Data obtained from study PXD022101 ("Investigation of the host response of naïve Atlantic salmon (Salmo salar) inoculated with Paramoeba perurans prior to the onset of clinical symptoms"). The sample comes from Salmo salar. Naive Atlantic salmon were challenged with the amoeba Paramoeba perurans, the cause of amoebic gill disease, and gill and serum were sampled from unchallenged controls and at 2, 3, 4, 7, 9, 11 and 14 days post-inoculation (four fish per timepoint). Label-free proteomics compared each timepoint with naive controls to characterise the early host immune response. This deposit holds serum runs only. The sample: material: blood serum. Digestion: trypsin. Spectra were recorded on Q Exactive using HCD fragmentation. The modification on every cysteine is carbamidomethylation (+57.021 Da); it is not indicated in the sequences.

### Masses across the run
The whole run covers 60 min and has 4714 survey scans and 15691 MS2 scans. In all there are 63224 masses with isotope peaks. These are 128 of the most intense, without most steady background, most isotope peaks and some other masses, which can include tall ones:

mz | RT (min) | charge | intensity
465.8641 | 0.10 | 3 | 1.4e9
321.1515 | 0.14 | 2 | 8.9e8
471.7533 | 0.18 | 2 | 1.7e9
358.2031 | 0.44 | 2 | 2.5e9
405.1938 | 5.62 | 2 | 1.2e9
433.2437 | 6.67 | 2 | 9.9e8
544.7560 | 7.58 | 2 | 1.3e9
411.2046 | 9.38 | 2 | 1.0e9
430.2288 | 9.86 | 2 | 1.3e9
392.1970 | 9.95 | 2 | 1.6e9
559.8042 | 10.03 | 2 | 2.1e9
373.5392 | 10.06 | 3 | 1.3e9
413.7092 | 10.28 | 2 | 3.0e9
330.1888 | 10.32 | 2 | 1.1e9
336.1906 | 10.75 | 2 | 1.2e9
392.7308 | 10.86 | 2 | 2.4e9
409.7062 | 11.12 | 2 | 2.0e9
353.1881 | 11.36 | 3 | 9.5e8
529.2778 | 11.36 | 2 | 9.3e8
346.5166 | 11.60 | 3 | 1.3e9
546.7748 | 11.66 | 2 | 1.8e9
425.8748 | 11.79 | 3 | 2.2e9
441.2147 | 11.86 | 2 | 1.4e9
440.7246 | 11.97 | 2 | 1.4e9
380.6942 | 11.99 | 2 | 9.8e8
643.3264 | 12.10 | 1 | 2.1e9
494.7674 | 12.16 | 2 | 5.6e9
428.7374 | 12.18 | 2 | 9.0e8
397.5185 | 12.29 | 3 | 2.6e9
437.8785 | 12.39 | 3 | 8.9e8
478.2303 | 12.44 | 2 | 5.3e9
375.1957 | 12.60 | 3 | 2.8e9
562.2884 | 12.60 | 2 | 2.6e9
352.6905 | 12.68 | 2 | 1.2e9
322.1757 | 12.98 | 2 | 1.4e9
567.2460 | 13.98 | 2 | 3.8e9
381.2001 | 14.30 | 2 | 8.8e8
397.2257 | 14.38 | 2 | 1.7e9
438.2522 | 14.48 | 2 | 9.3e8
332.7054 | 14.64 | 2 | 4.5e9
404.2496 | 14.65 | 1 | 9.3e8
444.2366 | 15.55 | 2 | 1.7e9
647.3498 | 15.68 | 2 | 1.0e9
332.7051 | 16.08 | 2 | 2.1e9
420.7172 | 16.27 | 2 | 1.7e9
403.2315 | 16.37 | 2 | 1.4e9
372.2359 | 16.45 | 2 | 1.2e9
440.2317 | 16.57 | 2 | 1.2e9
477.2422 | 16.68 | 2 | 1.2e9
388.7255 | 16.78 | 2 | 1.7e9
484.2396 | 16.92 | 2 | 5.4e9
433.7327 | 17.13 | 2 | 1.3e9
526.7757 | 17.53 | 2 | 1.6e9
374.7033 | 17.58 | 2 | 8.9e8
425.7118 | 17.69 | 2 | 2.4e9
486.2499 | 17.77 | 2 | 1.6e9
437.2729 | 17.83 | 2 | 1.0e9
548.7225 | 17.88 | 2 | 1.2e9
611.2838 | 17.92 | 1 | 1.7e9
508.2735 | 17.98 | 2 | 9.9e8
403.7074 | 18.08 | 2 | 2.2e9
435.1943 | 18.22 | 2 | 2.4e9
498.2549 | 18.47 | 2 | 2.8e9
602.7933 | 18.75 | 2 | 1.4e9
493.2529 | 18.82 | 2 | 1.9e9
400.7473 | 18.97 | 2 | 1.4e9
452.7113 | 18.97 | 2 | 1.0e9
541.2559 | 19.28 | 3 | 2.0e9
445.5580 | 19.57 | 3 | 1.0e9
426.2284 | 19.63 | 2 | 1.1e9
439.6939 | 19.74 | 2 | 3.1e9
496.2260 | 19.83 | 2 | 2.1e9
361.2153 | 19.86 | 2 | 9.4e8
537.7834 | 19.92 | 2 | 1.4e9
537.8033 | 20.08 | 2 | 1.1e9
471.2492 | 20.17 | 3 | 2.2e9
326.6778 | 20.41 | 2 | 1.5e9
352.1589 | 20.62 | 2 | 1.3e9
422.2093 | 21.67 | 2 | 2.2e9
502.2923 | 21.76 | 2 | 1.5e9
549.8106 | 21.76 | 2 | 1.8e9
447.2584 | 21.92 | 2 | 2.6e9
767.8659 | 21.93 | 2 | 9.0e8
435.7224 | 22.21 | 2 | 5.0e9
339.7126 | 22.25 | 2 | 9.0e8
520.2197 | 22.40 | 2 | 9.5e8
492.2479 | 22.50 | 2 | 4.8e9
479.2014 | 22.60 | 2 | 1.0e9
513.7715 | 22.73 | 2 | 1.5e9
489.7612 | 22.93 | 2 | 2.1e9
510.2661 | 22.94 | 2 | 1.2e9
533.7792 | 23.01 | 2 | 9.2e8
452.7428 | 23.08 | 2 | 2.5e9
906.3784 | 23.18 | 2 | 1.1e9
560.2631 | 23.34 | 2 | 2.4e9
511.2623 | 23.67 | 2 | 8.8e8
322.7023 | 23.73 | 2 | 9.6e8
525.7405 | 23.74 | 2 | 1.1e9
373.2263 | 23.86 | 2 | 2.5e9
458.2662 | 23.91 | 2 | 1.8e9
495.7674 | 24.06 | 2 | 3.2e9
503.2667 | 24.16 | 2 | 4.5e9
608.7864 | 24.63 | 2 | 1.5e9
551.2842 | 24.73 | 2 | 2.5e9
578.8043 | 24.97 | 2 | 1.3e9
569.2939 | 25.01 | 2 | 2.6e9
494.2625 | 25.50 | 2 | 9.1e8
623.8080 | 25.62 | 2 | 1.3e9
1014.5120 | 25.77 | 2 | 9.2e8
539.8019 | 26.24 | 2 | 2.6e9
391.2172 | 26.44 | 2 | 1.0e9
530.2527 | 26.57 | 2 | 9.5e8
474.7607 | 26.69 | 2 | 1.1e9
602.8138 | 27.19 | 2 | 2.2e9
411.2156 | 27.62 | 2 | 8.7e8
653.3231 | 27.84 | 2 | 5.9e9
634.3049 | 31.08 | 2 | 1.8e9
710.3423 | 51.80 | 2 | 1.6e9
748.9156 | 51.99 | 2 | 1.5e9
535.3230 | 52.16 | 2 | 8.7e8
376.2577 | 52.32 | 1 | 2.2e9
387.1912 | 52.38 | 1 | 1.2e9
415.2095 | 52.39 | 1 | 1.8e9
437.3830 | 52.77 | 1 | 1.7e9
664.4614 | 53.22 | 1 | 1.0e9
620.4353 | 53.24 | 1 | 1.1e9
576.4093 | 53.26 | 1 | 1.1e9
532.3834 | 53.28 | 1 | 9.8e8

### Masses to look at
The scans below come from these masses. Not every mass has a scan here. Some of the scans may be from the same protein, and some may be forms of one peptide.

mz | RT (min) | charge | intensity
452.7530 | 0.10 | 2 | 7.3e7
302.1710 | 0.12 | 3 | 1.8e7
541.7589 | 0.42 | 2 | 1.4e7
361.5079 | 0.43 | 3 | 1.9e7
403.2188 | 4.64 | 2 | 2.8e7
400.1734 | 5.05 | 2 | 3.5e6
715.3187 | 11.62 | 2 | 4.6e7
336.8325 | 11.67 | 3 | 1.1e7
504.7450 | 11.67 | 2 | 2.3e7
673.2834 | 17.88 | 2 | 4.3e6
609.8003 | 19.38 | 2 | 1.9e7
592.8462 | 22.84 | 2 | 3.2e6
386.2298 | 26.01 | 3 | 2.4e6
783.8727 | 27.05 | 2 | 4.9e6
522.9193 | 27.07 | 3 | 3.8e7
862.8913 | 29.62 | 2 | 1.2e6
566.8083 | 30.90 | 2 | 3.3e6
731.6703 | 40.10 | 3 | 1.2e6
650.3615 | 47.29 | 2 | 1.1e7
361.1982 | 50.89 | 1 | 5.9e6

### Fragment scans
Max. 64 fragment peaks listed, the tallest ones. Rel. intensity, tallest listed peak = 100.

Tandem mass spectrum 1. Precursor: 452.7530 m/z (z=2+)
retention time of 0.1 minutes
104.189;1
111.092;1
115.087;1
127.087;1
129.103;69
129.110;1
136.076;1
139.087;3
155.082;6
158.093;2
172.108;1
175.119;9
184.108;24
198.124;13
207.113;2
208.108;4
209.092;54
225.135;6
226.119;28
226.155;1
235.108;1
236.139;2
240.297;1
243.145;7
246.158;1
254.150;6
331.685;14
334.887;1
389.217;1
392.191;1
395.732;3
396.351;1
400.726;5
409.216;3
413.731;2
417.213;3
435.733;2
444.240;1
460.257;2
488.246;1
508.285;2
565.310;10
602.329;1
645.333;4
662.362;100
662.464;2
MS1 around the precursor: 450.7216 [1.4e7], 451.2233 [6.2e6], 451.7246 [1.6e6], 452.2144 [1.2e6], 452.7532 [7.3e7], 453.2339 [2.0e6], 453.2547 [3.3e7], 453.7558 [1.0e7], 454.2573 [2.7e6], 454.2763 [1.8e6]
Leading candidate: NKPGVYAR (almost certain, 99%)
From: trypsin (habp2, A0A1S3N3C0)
Explained peaks: 127.087: int PG-CO, 136.076: immonium Y, 155.082: int PG, 158.093: y1-NH3, 175.119: y1, 207.113: int YA-CO, 225.135: b2-H2O, 226.119: b2-NH3, 226.155: int KP, 235.108: int YA, 243.145: b2, 246.158: y2, 254.150: int PGV, 331.685: y6(2+), 392.191: y3-NH3, 395.732: y7(2+), 409.216: y3, 417.213: int PGVY, 444.240: p-NH3(2+), 508.285: y4, 565.310: y5, 645.333: y6-NH3, 662.362: y6

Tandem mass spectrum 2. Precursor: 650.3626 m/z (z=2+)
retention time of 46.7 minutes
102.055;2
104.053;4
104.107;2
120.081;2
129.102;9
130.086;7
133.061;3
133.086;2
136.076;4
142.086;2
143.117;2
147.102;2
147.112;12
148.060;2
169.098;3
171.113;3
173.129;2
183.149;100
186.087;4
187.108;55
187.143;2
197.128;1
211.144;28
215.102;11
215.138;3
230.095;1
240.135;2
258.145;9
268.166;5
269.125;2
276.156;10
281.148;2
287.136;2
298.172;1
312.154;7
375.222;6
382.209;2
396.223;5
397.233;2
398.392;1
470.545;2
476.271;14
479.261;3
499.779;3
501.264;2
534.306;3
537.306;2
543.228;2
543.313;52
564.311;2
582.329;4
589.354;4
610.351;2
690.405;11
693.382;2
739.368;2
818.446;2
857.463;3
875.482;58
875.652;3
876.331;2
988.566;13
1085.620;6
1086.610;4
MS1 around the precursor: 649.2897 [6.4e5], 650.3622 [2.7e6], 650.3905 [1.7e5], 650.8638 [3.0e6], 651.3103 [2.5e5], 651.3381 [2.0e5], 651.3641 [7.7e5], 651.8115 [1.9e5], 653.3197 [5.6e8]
Leading candidate: DVPIGQTITVEK (almost certain, 99%)
From: trypsin (habp2, A0A1S3N3C0)
Explained peaks: 102.055: immonium E, 129.102: y1-H2O, 130.086: y1-NH3, 143.117: int IG-CO, 147.112: y1, 171.113: int IG, 183.149: int PI-CO, 186.087: int GQ, 187.108: a2, 187.143: int TI-CO, 197.128: int VP, 211.144: int PI, 215.102: b2, 215.138: int TI, 258.145: y2-H2O, 268.166: int PIG, 269.125: int GQT-H2O, 276.156: y2, 287.136: int GQT, 312.154: b3, 375.222: y3, 396.223: int PIGQ, 476.271: y4, 534.306: y10-H2O(2+), 543.313: y10(2+), 589.354: y5, 610.351: int PIGQTI, 690.405: y6, 857.463: y8-H2O, 875.482: y8, 988.566: y9, 1085.620: y10

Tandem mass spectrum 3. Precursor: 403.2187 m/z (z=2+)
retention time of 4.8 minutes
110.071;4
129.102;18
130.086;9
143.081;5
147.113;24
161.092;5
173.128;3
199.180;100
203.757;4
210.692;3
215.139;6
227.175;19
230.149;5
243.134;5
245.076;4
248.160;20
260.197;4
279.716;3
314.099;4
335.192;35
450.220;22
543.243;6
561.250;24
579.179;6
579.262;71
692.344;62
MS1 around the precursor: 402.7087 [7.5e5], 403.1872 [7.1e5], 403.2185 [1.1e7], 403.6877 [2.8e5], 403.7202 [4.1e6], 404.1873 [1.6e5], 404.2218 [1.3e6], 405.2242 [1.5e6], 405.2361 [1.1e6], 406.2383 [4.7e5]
Leading candidate: LLETDSK (more likely than not, 80%)
From: Ecotropic viral integration site 5 protein homolog isoform X1 (LOC106584166, A0A1S3PAD9), if the peptide is right
Explained peaks: 129.102: y1-H2O, 130.086: y1-NH3, 147.113: y1, 199.180: a2, 215.139: int LE-CO, 227.175: b2, 243.134: int LE, 450.220: y4, 561.250: y5-H2O, 579.262: y5, 692.344: y6

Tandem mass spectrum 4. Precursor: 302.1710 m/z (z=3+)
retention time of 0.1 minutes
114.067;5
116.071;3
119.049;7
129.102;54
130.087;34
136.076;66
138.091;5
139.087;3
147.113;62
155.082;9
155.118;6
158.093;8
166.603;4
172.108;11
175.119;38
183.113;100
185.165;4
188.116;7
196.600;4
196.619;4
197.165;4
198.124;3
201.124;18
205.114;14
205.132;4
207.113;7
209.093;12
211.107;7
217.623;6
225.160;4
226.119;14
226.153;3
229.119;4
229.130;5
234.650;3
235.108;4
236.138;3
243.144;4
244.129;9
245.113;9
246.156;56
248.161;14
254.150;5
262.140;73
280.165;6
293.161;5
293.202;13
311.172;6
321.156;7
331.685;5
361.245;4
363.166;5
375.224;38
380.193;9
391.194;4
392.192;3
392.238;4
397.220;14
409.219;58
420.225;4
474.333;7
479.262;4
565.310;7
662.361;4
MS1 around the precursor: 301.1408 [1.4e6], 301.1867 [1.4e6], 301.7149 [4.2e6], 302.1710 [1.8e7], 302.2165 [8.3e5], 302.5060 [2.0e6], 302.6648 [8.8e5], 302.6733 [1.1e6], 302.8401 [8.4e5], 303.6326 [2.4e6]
The same neutral mass as scan 1, at another charge and at about the same time. Recurring here: that scan's b2, y1, y2, y3, y5, y6 and y6(2+).
Leading candidate: NKPGVYAR (almost certain, 99%)
From: trypsin (habp2, A0A1S3N3C0)
Explained peaks: 136.076: immonium Y, 158.093: y1-NH3, 175.119: y1, 196.600: y3-NH3(2+), 205.114: y3(2+), 226.119: b2-NH3, 229.130: y2-NH3, 243.144: b2, 246.156: y2, 254.150: int PGV, 331.685: y6(2+), 380.193: b4-NH3, 392.192: y3-NH3, 397.220: b4, 409.219: y3, 479.262: b5-NH3, 565.310: y5, 662.361: y6

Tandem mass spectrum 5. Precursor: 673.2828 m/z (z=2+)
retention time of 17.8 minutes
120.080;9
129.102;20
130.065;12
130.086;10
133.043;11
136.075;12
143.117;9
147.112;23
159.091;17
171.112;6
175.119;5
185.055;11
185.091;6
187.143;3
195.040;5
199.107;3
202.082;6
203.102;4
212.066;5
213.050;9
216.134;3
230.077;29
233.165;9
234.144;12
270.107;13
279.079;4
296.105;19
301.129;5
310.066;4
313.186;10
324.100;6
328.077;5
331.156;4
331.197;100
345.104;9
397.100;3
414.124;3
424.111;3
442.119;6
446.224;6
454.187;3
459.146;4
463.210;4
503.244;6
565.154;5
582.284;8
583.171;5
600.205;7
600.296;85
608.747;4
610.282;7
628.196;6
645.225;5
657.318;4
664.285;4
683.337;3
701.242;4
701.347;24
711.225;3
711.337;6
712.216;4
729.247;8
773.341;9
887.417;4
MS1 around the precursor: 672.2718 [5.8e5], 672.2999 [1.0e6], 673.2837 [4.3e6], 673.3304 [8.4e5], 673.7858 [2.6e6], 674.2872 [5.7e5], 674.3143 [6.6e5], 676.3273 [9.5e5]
Leading candidate: DNDNWTPGDPSK (almost certain, 99%)
From: Fibrinogen beta chain (LOC106578170, A0A1S3NAJ7)
Explained peaks: 129.102: y1-H2O, 130.086: y1-NH3, 147.112: y1, 159.091: immonium W, 171.112: int TP-CO, 185.091: int PS, 199.107: int TP, 202.082: a2, 212.066: b2-H2O, 213.050: b2-NH3, 216.134: y2-H2O, 230.077: b2, 234.144: y2, 270.107: int PGD, 301.129: int NW, 313.186: y3-H2O, 328.077: b3-NH3, 331.197: y3, 345.104: b3, 442.119: b4-NH3, 446.224: y4, 459.146: b4, 503.244: y5, 582.284: y6-H2O, 600.296: y6, 628.196: b5-NH3, 645.225: b5, 664.285: p-H2O(2+), 683.337: y7-H2O, 701.347: y7, 729.247: b6-NH3, 887.417: y8

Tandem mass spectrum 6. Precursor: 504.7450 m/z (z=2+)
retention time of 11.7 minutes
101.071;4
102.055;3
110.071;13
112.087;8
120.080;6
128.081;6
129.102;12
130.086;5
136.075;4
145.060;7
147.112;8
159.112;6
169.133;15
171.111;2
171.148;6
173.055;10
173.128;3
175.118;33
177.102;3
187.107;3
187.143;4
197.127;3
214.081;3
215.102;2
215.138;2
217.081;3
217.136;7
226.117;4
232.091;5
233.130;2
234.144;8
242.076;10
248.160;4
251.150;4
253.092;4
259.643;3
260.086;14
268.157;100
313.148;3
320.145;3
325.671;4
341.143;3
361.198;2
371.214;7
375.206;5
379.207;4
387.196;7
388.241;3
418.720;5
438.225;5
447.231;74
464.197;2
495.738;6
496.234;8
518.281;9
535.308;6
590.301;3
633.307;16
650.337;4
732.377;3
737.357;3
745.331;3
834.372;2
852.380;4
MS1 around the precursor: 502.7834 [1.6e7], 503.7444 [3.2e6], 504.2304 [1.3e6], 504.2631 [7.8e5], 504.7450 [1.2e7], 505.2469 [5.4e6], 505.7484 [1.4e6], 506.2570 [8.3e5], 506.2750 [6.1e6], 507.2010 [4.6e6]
Leading candidate: DGSVDFGRR (almost certain, 99%)
From: Fibrinogen beta chain (LOC106578170, A0A1S3NAJ7)
Explained peaks: 112.087: immonium R-NH3, 120.080: immonium F, 145.060: a2, 159.112: int SV-CO, 173.055: b2, 175.118: y1, 187.107: int SV, 215.102: int VD, 232.091: a3, 242.076: b3-H2O, 259.643: y4-NH3(2+), 260.086: b3, 268.157: y4(2+), 325.671: y5(2+), 341.143: b4-H2O, 361.198: int FGR, 371.214: y3-NH3, 375.206: y6(2+), 388.241: y3, 418.720: y7(2+), 438.225: y8-H2O(2+), 447.231: y8(2+), 495.738: p-H2O(2+), 496.234: p-NH3(2+), 518.281: y4-NH3, 535.308: y4, 633.307: y5-NH3, 650.337: y5, 732.377: y6-NH3, 834.372: b8

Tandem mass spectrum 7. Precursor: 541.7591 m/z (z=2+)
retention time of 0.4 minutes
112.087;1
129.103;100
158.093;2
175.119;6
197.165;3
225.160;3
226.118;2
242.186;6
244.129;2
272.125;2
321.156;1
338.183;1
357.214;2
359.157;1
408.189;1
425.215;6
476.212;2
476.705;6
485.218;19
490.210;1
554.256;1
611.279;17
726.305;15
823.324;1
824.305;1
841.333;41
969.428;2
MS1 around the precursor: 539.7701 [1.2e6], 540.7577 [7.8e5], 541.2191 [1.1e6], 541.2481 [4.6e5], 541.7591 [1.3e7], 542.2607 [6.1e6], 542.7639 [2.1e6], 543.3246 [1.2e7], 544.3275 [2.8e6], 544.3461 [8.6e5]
Leading candidate: LKDDGESYR (almost certain, 99%)
From: trypsin (habp2, A0A1S3N3C0)
Explained peaks: 112.087: immonium R-NH3, 158.093: y1-NH3, 175.119: y1, 225.160: b2-NH3, 242.186: b2, 244.129: int KD, 321.156: y2-NH3, 338.183: y2, 357.214: b3, 359.157: int KDD, 408.189: y3-NH3, 425.215: y3, 476.212: y8-H2O(2+), 476.705: y8-NH3(2+), 485.218: y8(2+), 554.256: y4, 611.279: y5, 726.305: y6, 823.324: y7-H2O, 824.305: y7-NH3, 841.333: y7, 969.428: y8

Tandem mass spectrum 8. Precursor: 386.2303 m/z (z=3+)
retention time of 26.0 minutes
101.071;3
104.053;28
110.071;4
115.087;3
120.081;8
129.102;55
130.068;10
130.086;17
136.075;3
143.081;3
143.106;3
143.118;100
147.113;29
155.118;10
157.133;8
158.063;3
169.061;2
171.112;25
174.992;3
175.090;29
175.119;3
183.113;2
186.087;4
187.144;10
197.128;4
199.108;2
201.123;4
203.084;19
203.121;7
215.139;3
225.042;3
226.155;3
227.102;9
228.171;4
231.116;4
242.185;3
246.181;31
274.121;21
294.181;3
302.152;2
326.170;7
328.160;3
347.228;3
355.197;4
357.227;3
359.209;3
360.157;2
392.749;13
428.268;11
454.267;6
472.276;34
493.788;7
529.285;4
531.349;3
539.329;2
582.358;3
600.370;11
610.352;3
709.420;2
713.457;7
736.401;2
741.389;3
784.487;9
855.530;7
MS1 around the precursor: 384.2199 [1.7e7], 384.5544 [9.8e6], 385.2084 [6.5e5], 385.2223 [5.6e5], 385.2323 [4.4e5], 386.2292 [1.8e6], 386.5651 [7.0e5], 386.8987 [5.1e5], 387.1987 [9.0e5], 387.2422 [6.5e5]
Leading candidate: AVMAAIKPEVK (almost certain, 99%)
From: Xaa-Pro dipeptidase (LOC106562343, A0A1S3KVJ7)
Explained peaks: 104.053: immonium M, 115.087: int AA-CO, 129.102: y1-H2O, 130.086: y1-NH3, 143.081: int AA, 143.118: a2, 147.113: y1, 171.112: b2, 175.090: int MA-CO, 199.108: int PE-CO, 203.084: int MA, 203.121: int VM-CO, 226.155: int KP, 227.102: int PE, 228.171: y2-H2O, 231.116: int VM, 242.185: int IK, 246.181: y2, 274.121: int MAA, 302.152: b3, 326.170: int PEV, 355.197: int KPE, 357.227: y6(2+), 392.749: y7(2+), 428.268: y8(2+), 454.267: y4-H2O, 472.276: y4, 493.788: y9(2+), 582.358: y5-H2O, 600.370: y5, 713.457: y6, 784.487: y7, 855.530: y8

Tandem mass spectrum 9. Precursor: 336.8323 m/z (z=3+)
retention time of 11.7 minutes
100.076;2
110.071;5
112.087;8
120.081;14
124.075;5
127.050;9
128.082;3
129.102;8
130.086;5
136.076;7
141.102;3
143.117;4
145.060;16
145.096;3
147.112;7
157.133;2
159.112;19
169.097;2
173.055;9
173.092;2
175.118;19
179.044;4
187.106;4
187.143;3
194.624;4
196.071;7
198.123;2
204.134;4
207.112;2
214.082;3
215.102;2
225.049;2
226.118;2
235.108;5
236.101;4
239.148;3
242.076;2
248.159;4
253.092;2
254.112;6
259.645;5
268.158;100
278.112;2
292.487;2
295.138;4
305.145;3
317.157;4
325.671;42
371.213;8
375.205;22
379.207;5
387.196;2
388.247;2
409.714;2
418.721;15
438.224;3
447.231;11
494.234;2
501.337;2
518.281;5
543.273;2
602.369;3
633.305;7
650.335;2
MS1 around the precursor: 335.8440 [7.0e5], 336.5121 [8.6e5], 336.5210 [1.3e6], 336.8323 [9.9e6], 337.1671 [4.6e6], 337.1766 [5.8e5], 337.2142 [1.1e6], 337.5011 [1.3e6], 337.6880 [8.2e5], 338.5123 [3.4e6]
The same neutral mass as scan 6, in a different charge state and at about the same time. Shared peaks include scan 6's b2, y1, y4(2+), y5, y5(2+), y6(2+), y7(2+) and y8(2+).
Leading candidate: DGSVDFGRR (almost certain, 99%)
From: Fibrinogen beta chain (LOC106578170, A0A1S3NAJ7)
Explained peaks: 112.087: immonium R-NH3, 120.081: immonium F, 145.060: a2, 159.112: int SV-CO, 169.097: int SV-H2O, 173.055: b2, 175.118: y1, 187.106: int SV, 194.624: y3(2+), 215.102: int VD, 242.076: b3-H2O, 259.645: y4-NH3(2+), 268.158: y4(2+), 317.157: y5-NH3(2+), 325.671: y5(2+), 371.213: y3-NH3, 375.205: y6(2+), 409.714: y7-H2O(2+), 418.721: y7(2+), 438.224: y8-H2O(2+), 447.231: y8(2+), 518.281: y4-NH3, 633.305: y5-NH3, 650.335: y5

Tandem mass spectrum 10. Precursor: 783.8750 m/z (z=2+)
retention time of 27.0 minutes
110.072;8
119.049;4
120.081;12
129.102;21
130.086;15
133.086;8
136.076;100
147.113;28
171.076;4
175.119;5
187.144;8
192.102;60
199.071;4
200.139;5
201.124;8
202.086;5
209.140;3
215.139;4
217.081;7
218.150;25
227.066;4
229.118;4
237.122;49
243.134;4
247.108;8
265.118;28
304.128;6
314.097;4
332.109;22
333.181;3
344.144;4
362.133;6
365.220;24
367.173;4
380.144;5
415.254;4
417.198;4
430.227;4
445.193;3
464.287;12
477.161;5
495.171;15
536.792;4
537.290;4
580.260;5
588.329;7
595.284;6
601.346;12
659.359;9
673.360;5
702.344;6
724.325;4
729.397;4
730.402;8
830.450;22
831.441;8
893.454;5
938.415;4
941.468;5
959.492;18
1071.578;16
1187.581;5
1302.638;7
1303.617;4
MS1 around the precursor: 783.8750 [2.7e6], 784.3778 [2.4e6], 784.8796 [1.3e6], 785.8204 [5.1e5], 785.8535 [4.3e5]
Leading candidate: YTDDLETQHVFAK (almost certain, 99%)
From: a variant or close relative of Fibrinogen beta chain (LOC106578170, A0A1S3NAJ7)
Explained peaks: 110.072: immonium H, 120.081: immonium F, 129.102: y1-H2O, 130.086: y1-NH3, 136.076: immonium Y, 147.113: y1, 199.071: int TD-H2O, 200.139: y2-H2O, 201.124: y2-NH3, 215.139: int LE-CO, 217.081: int TD, 218.150: y2, 229.118: int DL, 237.122: a2, 243.134: int LE, 247.108: b2-H2O, 265.118: b2, 314.097: int TDD-H2O, 332.109: int TDD, 344.144: int DDL, 362.133: b3-H2O, 365.220: y3, 367.173: int TQH, 380.144: b3, 445.193: int TDDL, 464.287: y4, 477.161: b4-H2O, 495.171: b4, 536.792: y9(2+), 537.290: y9(2+)+i, 601.346: y5, 702.344: y12(2+), 729.397: y6, 830.450: y7, 959.492: y8, 1302.638: y11

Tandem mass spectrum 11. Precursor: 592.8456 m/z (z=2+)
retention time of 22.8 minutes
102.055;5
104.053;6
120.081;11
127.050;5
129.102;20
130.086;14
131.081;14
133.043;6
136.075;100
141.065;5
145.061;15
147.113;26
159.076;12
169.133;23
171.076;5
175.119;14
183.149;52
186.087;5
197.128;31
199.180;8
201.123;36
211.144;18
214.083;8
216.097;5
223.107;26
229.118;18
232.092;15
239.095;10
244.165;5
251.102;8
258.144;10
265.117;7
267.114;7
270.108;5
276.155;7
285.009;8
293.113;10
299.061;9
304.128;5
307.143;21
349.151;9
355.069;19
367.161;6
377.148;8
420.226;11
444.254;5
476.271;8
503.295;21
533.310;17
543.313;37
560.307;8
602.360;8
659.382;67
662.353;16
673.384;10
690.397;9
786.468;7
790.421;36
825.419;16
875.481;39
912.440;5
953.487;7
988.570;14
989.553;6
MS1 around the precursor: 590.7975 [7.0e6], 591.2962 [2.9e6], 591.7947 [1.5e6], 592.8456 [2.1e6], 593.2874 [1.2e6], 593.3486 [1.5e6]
Against scan 2, this peptide measures about 115.03 Da lighter. Recurring here: scan 2's y1, y2, y4, y6, y8, y9 and y10(2+).
Leading candidate: VPIGQTITVEK (almost certain, 99%)
From: trypsin (habp2, A0A1S3N3C0)
Explained peaks: 102.055: immonium E, 129.102: y1-H2O, 130.086: y1-NH3, 147.113: y1, 169.133: a2, 197.128: b2, 258.144: y2-H2O, 276.155: y2, 476.271: y4, 543.313: y10(2+), 690.397: y6, 875.481: y8, 988.570: y9

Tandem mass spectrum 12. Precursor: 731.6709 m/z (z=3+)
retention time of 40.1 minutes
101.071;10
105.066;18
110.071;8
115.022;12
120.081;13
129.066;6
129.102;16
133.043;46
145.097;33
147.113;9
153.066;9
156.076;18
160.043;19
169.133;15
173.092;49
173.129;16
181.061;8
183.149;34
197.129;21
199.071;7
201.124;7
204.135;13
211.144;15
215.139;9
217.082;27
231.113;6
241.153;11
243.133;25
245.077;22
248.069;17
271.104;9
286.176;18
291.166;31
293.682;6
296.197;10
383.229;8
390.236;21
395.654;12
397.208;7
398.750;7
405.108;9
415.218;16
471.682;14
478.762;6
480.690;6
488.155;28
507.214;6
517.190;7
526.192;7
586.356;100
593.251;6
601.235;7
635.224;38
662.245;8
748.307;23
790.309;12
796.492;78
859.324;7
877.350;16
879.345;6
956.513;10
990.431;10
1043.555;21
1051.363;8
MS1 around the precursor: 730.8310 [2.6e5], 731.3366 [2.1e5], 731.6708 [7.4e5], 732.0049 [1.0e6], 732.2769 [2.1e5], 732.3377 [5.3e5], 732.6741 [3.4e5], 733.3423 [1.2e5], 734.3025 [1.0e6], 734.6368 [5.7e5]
Leading candidate: DECKEQCTVSCPIPVVSGK (almost certain, 99%)
From: a variant or close relative of Fibrinogen beta chain (LOC106578170, A0A1S3NAJ7)
Explained peaks: 101.071: immonium Q, 129.102: y1-H2O, 133.043: immonium C(cam), 147.113: y1, 204.135: y2, 217.082: a2, 245.077: b2, 286.176: int VVS, 291.166: y3, 293.682: y6(2+), 296.197: int PVV, 383.229: int PVVS, 390.236: y4, 395.654: b6(2+), 398.750: y8(2+), 405.108: b3, 478.762: y9(2+), 517.190: b8-H2O(2+), 526.192: b8(2+), 586.356: y6, 662.245: b5, 790.309: b6, 796.492: y8, 1043.555: y10

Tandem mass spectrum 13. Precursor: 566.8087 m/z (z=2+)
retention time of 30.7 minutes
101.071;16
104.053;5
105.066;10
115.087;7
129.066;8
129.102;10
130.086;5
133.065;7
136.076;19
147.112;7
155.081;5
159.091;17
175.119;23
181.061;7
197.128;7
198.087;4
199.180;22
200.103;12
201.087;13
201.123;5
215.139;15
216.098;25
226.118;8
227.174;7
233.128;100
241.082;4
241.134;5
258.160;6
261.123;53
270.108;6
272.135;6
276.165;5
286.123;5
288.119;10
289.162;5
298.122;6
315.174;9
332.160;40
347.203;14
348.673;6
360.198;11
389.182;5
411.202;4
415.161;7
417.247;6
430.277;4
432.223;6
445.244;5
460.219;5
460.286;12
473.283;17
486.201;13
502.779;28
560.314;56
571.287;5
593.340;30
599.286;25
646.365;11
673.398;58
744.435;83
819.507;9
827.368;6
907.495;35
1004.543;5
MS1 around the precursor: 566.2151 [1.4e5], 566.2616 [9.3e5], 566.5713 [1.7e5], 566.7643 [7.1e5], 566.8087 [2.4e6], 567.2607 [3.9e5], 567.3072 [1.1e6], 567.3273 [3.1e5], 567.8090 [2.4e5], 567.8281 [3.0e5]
Leading candidate: GAPYALSLANR (almost certain, 99%)
From: Leukocyte elastase inhibitor (ILEU, B5X1Q8)
Explained peaks: 101.071: a2, 129.066: b2, 136.076: immonium Y, 175.119: y1, 226.118: b3, 272.135: y2-NH3, 289.162: y2, 332.160: int APY, 360.198: y3, 389.182: b4, 432.223: a5, 445.244: y8-H2O(2+), 460.219: b5, 473.283: y4, 502.779: y9(2+), 560.314: y5, 673.398: y6, 744.435: y7, 907.495: y8, 1004.543: y9

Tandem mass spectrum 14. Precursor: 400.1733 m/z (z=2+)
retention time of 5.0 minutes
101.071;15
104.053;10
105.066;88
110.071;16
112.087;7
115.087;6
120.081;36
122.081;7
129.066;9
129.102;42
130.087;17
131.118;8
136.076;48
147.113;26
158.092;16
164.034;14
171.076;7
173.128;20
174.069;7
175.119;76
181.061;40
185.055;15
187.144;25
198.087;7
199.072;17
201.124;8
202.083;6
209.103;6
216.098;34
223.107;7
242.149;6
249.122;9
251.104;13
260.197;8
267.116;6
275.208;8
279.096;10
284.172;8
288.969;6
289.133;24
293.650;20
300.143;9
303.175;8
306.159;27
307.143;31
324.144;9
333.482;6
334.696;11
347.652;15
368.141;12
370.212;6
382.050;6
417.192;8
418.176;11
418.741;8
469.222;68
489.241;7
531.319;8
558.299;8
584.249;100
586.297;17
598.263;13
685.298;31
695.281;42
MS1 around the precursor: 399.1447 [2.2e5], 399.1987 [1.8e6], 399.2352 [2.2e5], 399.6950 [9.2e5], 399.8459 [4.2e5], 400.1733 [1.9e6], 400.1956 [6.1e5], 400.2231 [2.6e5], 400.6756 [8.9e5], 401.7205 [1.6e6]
Leading candidate: SAGDMYR (more likely than not, 75%)
From: Heterogeneous nuclear ribonucleoprotein C isoform X1 (LOC106569367, A0A1S3LZA0), if the peptide is right
Explained peaks: 104.053: immonium M, 112.087: immonium R-NH3, 136.076: immonium Y, 158.092: y1-NH3, 175.119: y1, 198.087: b3-H2O, 216.098: b3, 347.652: y6-H2O(2+), 469.222: y3, 584.249: y4, 695.281: y6-NH3

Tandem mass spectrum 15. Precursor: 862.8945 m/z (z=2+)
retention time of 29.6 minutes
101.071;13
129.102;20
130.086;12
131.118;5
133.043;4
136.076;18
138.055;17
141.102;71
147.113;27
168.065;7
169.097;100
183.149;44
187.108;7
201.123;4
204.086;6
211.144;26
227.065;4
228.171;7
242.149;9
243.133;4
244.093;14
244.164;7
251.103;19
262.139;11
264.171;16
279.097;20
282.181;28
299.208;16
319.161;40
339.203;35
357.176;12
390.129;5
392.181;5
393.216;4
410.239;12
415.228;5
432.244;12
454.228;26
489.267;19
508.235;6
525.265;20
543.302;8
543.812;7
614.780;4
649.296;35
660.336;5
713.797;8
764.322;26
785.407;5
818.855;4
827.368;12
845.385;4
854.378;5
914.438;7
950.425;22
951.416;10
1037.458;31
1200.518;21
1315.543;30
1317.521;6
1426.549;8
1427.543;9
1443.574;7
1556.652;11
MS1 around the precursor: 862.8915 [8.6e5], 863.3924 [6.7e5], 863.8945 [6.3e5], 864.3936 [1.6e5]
Leading candidate: APLQDYSSVDCGLGDK (almost certain, 99%)
From: a variant or close relative of Aminopeptidase W07G4.4 (LOC106580446, A0A1S3NP26)
Explained peaks: 101.071: immonium Q, 129.102: y1-H2O, 130.086: y1-NH3, 133.043: immonium C(cam), 136.076: immonium Y, 141.102: a2, 147.113: y1, 169.097: b2, 183.149: int PL-CO, 187.108: int SV, 211.144: int PL, 242.149: int LQ, 244.093: int QD, 251.103: int YS, 262.139: y2, 264.171: b3-H2O, 279.097: int DY, 282.181: b3, 319.161: y3, 339.203: int PLQ, 357.176: int LQD, 393.216: b4-NH3, 410.239: b4, 432.244: y4, 454.228: int PLQD, 489.267: y5, 508.235: b5-NH3, 525.265: b5, 649.296: y6, 713.797: y13-NH3(2+), 764.322: y7, 818.855: y15-NH3(2+), 827.368: y15(2+), 845.385: y8-H2O, 854.378: p-NH3(2+), 950.425: y9, 1037.458: y10, 1200.518: y11, 1315.543: y12

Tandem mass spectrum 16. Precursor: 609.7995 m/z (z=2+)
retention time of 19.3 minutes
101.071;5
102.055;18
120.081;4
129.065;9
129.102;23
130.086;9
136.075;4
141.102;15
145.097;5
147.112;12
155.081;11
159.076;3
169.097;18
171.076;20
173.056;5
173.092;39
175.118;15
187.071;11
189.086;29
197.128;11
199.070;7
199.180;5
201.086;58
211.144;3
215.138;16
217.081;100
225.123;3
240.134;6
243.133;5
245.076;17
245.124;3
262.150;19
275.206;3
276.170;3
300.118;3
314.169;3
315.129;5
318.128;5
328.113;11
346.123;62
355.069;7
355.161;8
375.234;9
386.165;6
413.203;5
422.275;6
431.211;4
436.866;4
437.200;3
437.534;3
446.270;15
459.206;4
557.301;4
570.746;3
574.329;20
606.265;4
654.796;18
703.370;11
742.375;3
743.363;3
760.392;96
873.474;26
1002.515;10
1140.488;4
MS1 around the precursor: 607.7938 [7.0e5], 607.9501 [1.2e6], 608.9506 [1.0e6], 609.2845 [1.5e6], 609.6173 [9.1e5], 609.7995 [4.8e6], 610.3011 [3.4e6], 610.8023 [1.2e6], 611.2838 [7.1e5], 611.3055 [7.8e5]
Leading candidate: TDEIGEQALSR (almost certain, 99%)
From: Hemoglobin subunit alpha-4 (HBA4, C0H789) (or a close relative)
Explained peaks: 101.071: immonium Q, 102.055: immonium E, 159.076: int GE-CO, 175.118: y1, 187.071: int GE, 189.086: a2, 199.070: b2-H2O, 215.138: int EI-CO, 217.081: b2, 225.123: int EI-H2O, 243.133: int EI, 245.076: int DE, 245.124: y2-NH3, 262.150: y2, 315.129: int GEQ, 318.128: a3, 328.113: b3-H2O, 346.123: b3, 375.234: y3, 386.165: int GEQA, 431.211: a4, 446.270: y4, 459.206: b4, 557.301: y5-NH3, 574.329: y5, 703.370: y6, 742.375: y7-H2O, 743.363: y7-NH3, 760.392: y7, 873.474: y8, 1002.515: y9

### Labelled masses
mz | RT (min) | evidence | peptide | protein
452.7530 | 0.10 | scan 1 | NKPGVYAR | habp2
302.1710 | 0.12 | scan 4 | NKPGVYAR | habp2
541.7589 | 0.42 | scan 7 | LKDDGESYR | habp2
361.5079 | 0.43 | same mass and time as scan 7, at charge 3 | LKDDGESYR | habp2
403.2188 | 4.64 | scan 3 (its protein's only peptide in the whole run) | LLETDSK (uncertain) | Ecotropic viral integration site 5 protein homolog isoform X1 (A0A1S3PAD9), if the peptide is right (rests on one peptide)
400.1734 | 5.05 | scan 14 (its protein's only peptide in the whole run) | SAGDMYR (uncertain) | Heterogeneous nuclear ribonucleoprotein C isoform X1 (A0A1S3LZA0), if the peptide is right (rests on one peptide)
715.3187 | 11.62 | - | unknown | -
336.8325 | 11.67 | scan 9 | DGSVDFGRR | Fibrinogen beta chain (A0A1S3NAJ7)
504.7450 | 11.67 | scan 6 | DGSVDFGRR | Fibrinogen beta chain (A0A1S3NAJ7)
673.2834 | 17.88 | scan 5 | DNDNWTPGDPSK | Fibrinogen beta chain (A0A1S3NAJ7)
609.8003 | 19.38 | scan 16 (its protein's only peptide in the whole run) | TDEIGEQALSR | HBA4 (or a close relative) (rests on one peptide)
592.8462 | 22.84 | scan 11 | VPIGQTITVEK | habp2
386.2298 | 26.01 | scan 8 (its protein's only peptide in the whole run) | AVMAAIKPEVK | Xaa-Pro dipeptidase (A0A1S3KVJ7) (rests on one peptide)
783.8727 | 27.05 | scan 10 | YTDDLETQHVFAK | a variant or close relative of Fibrinogen beta chain (A0A1S3NAJ7)
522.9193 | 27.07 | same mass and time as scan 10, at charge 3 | YTDDLETQHVFAK | a variant or close relative of Fibrinogen beta chain (A0A1S3NAJ7)
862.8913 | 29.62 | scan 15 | APLQDYSSVDCGLGDK | a variant or close relative of Aminopeptidase W07G4.4 (A0A1S3NP26)
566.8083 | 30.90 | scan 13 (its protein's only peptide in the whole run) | GAPYALSLANR | ILEU (rests on one peptide)
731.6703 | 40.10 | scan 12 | DECKEQCTVSCPIPVVSGK | a variant or close relative of Fibrinogen beta chain (A0A1S3NAJ7)
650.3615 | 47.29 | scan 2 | DVPIGQTITVEK | habp2
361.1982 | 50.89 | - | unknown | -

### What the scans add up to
- Scans 1, 2, 4, 7 and 11: 4 peptides of trypsin (habp2, A0A1S3N3C0). These scans cover residues 201-209, 447-458 and 601-608 of its 623 residues.
- Scans 5, 6, 9, 10 and 12: 4 peptides of Fibrinogen beta chain (LOC106578170, A0A1S3NAJ7) or of its close relatives.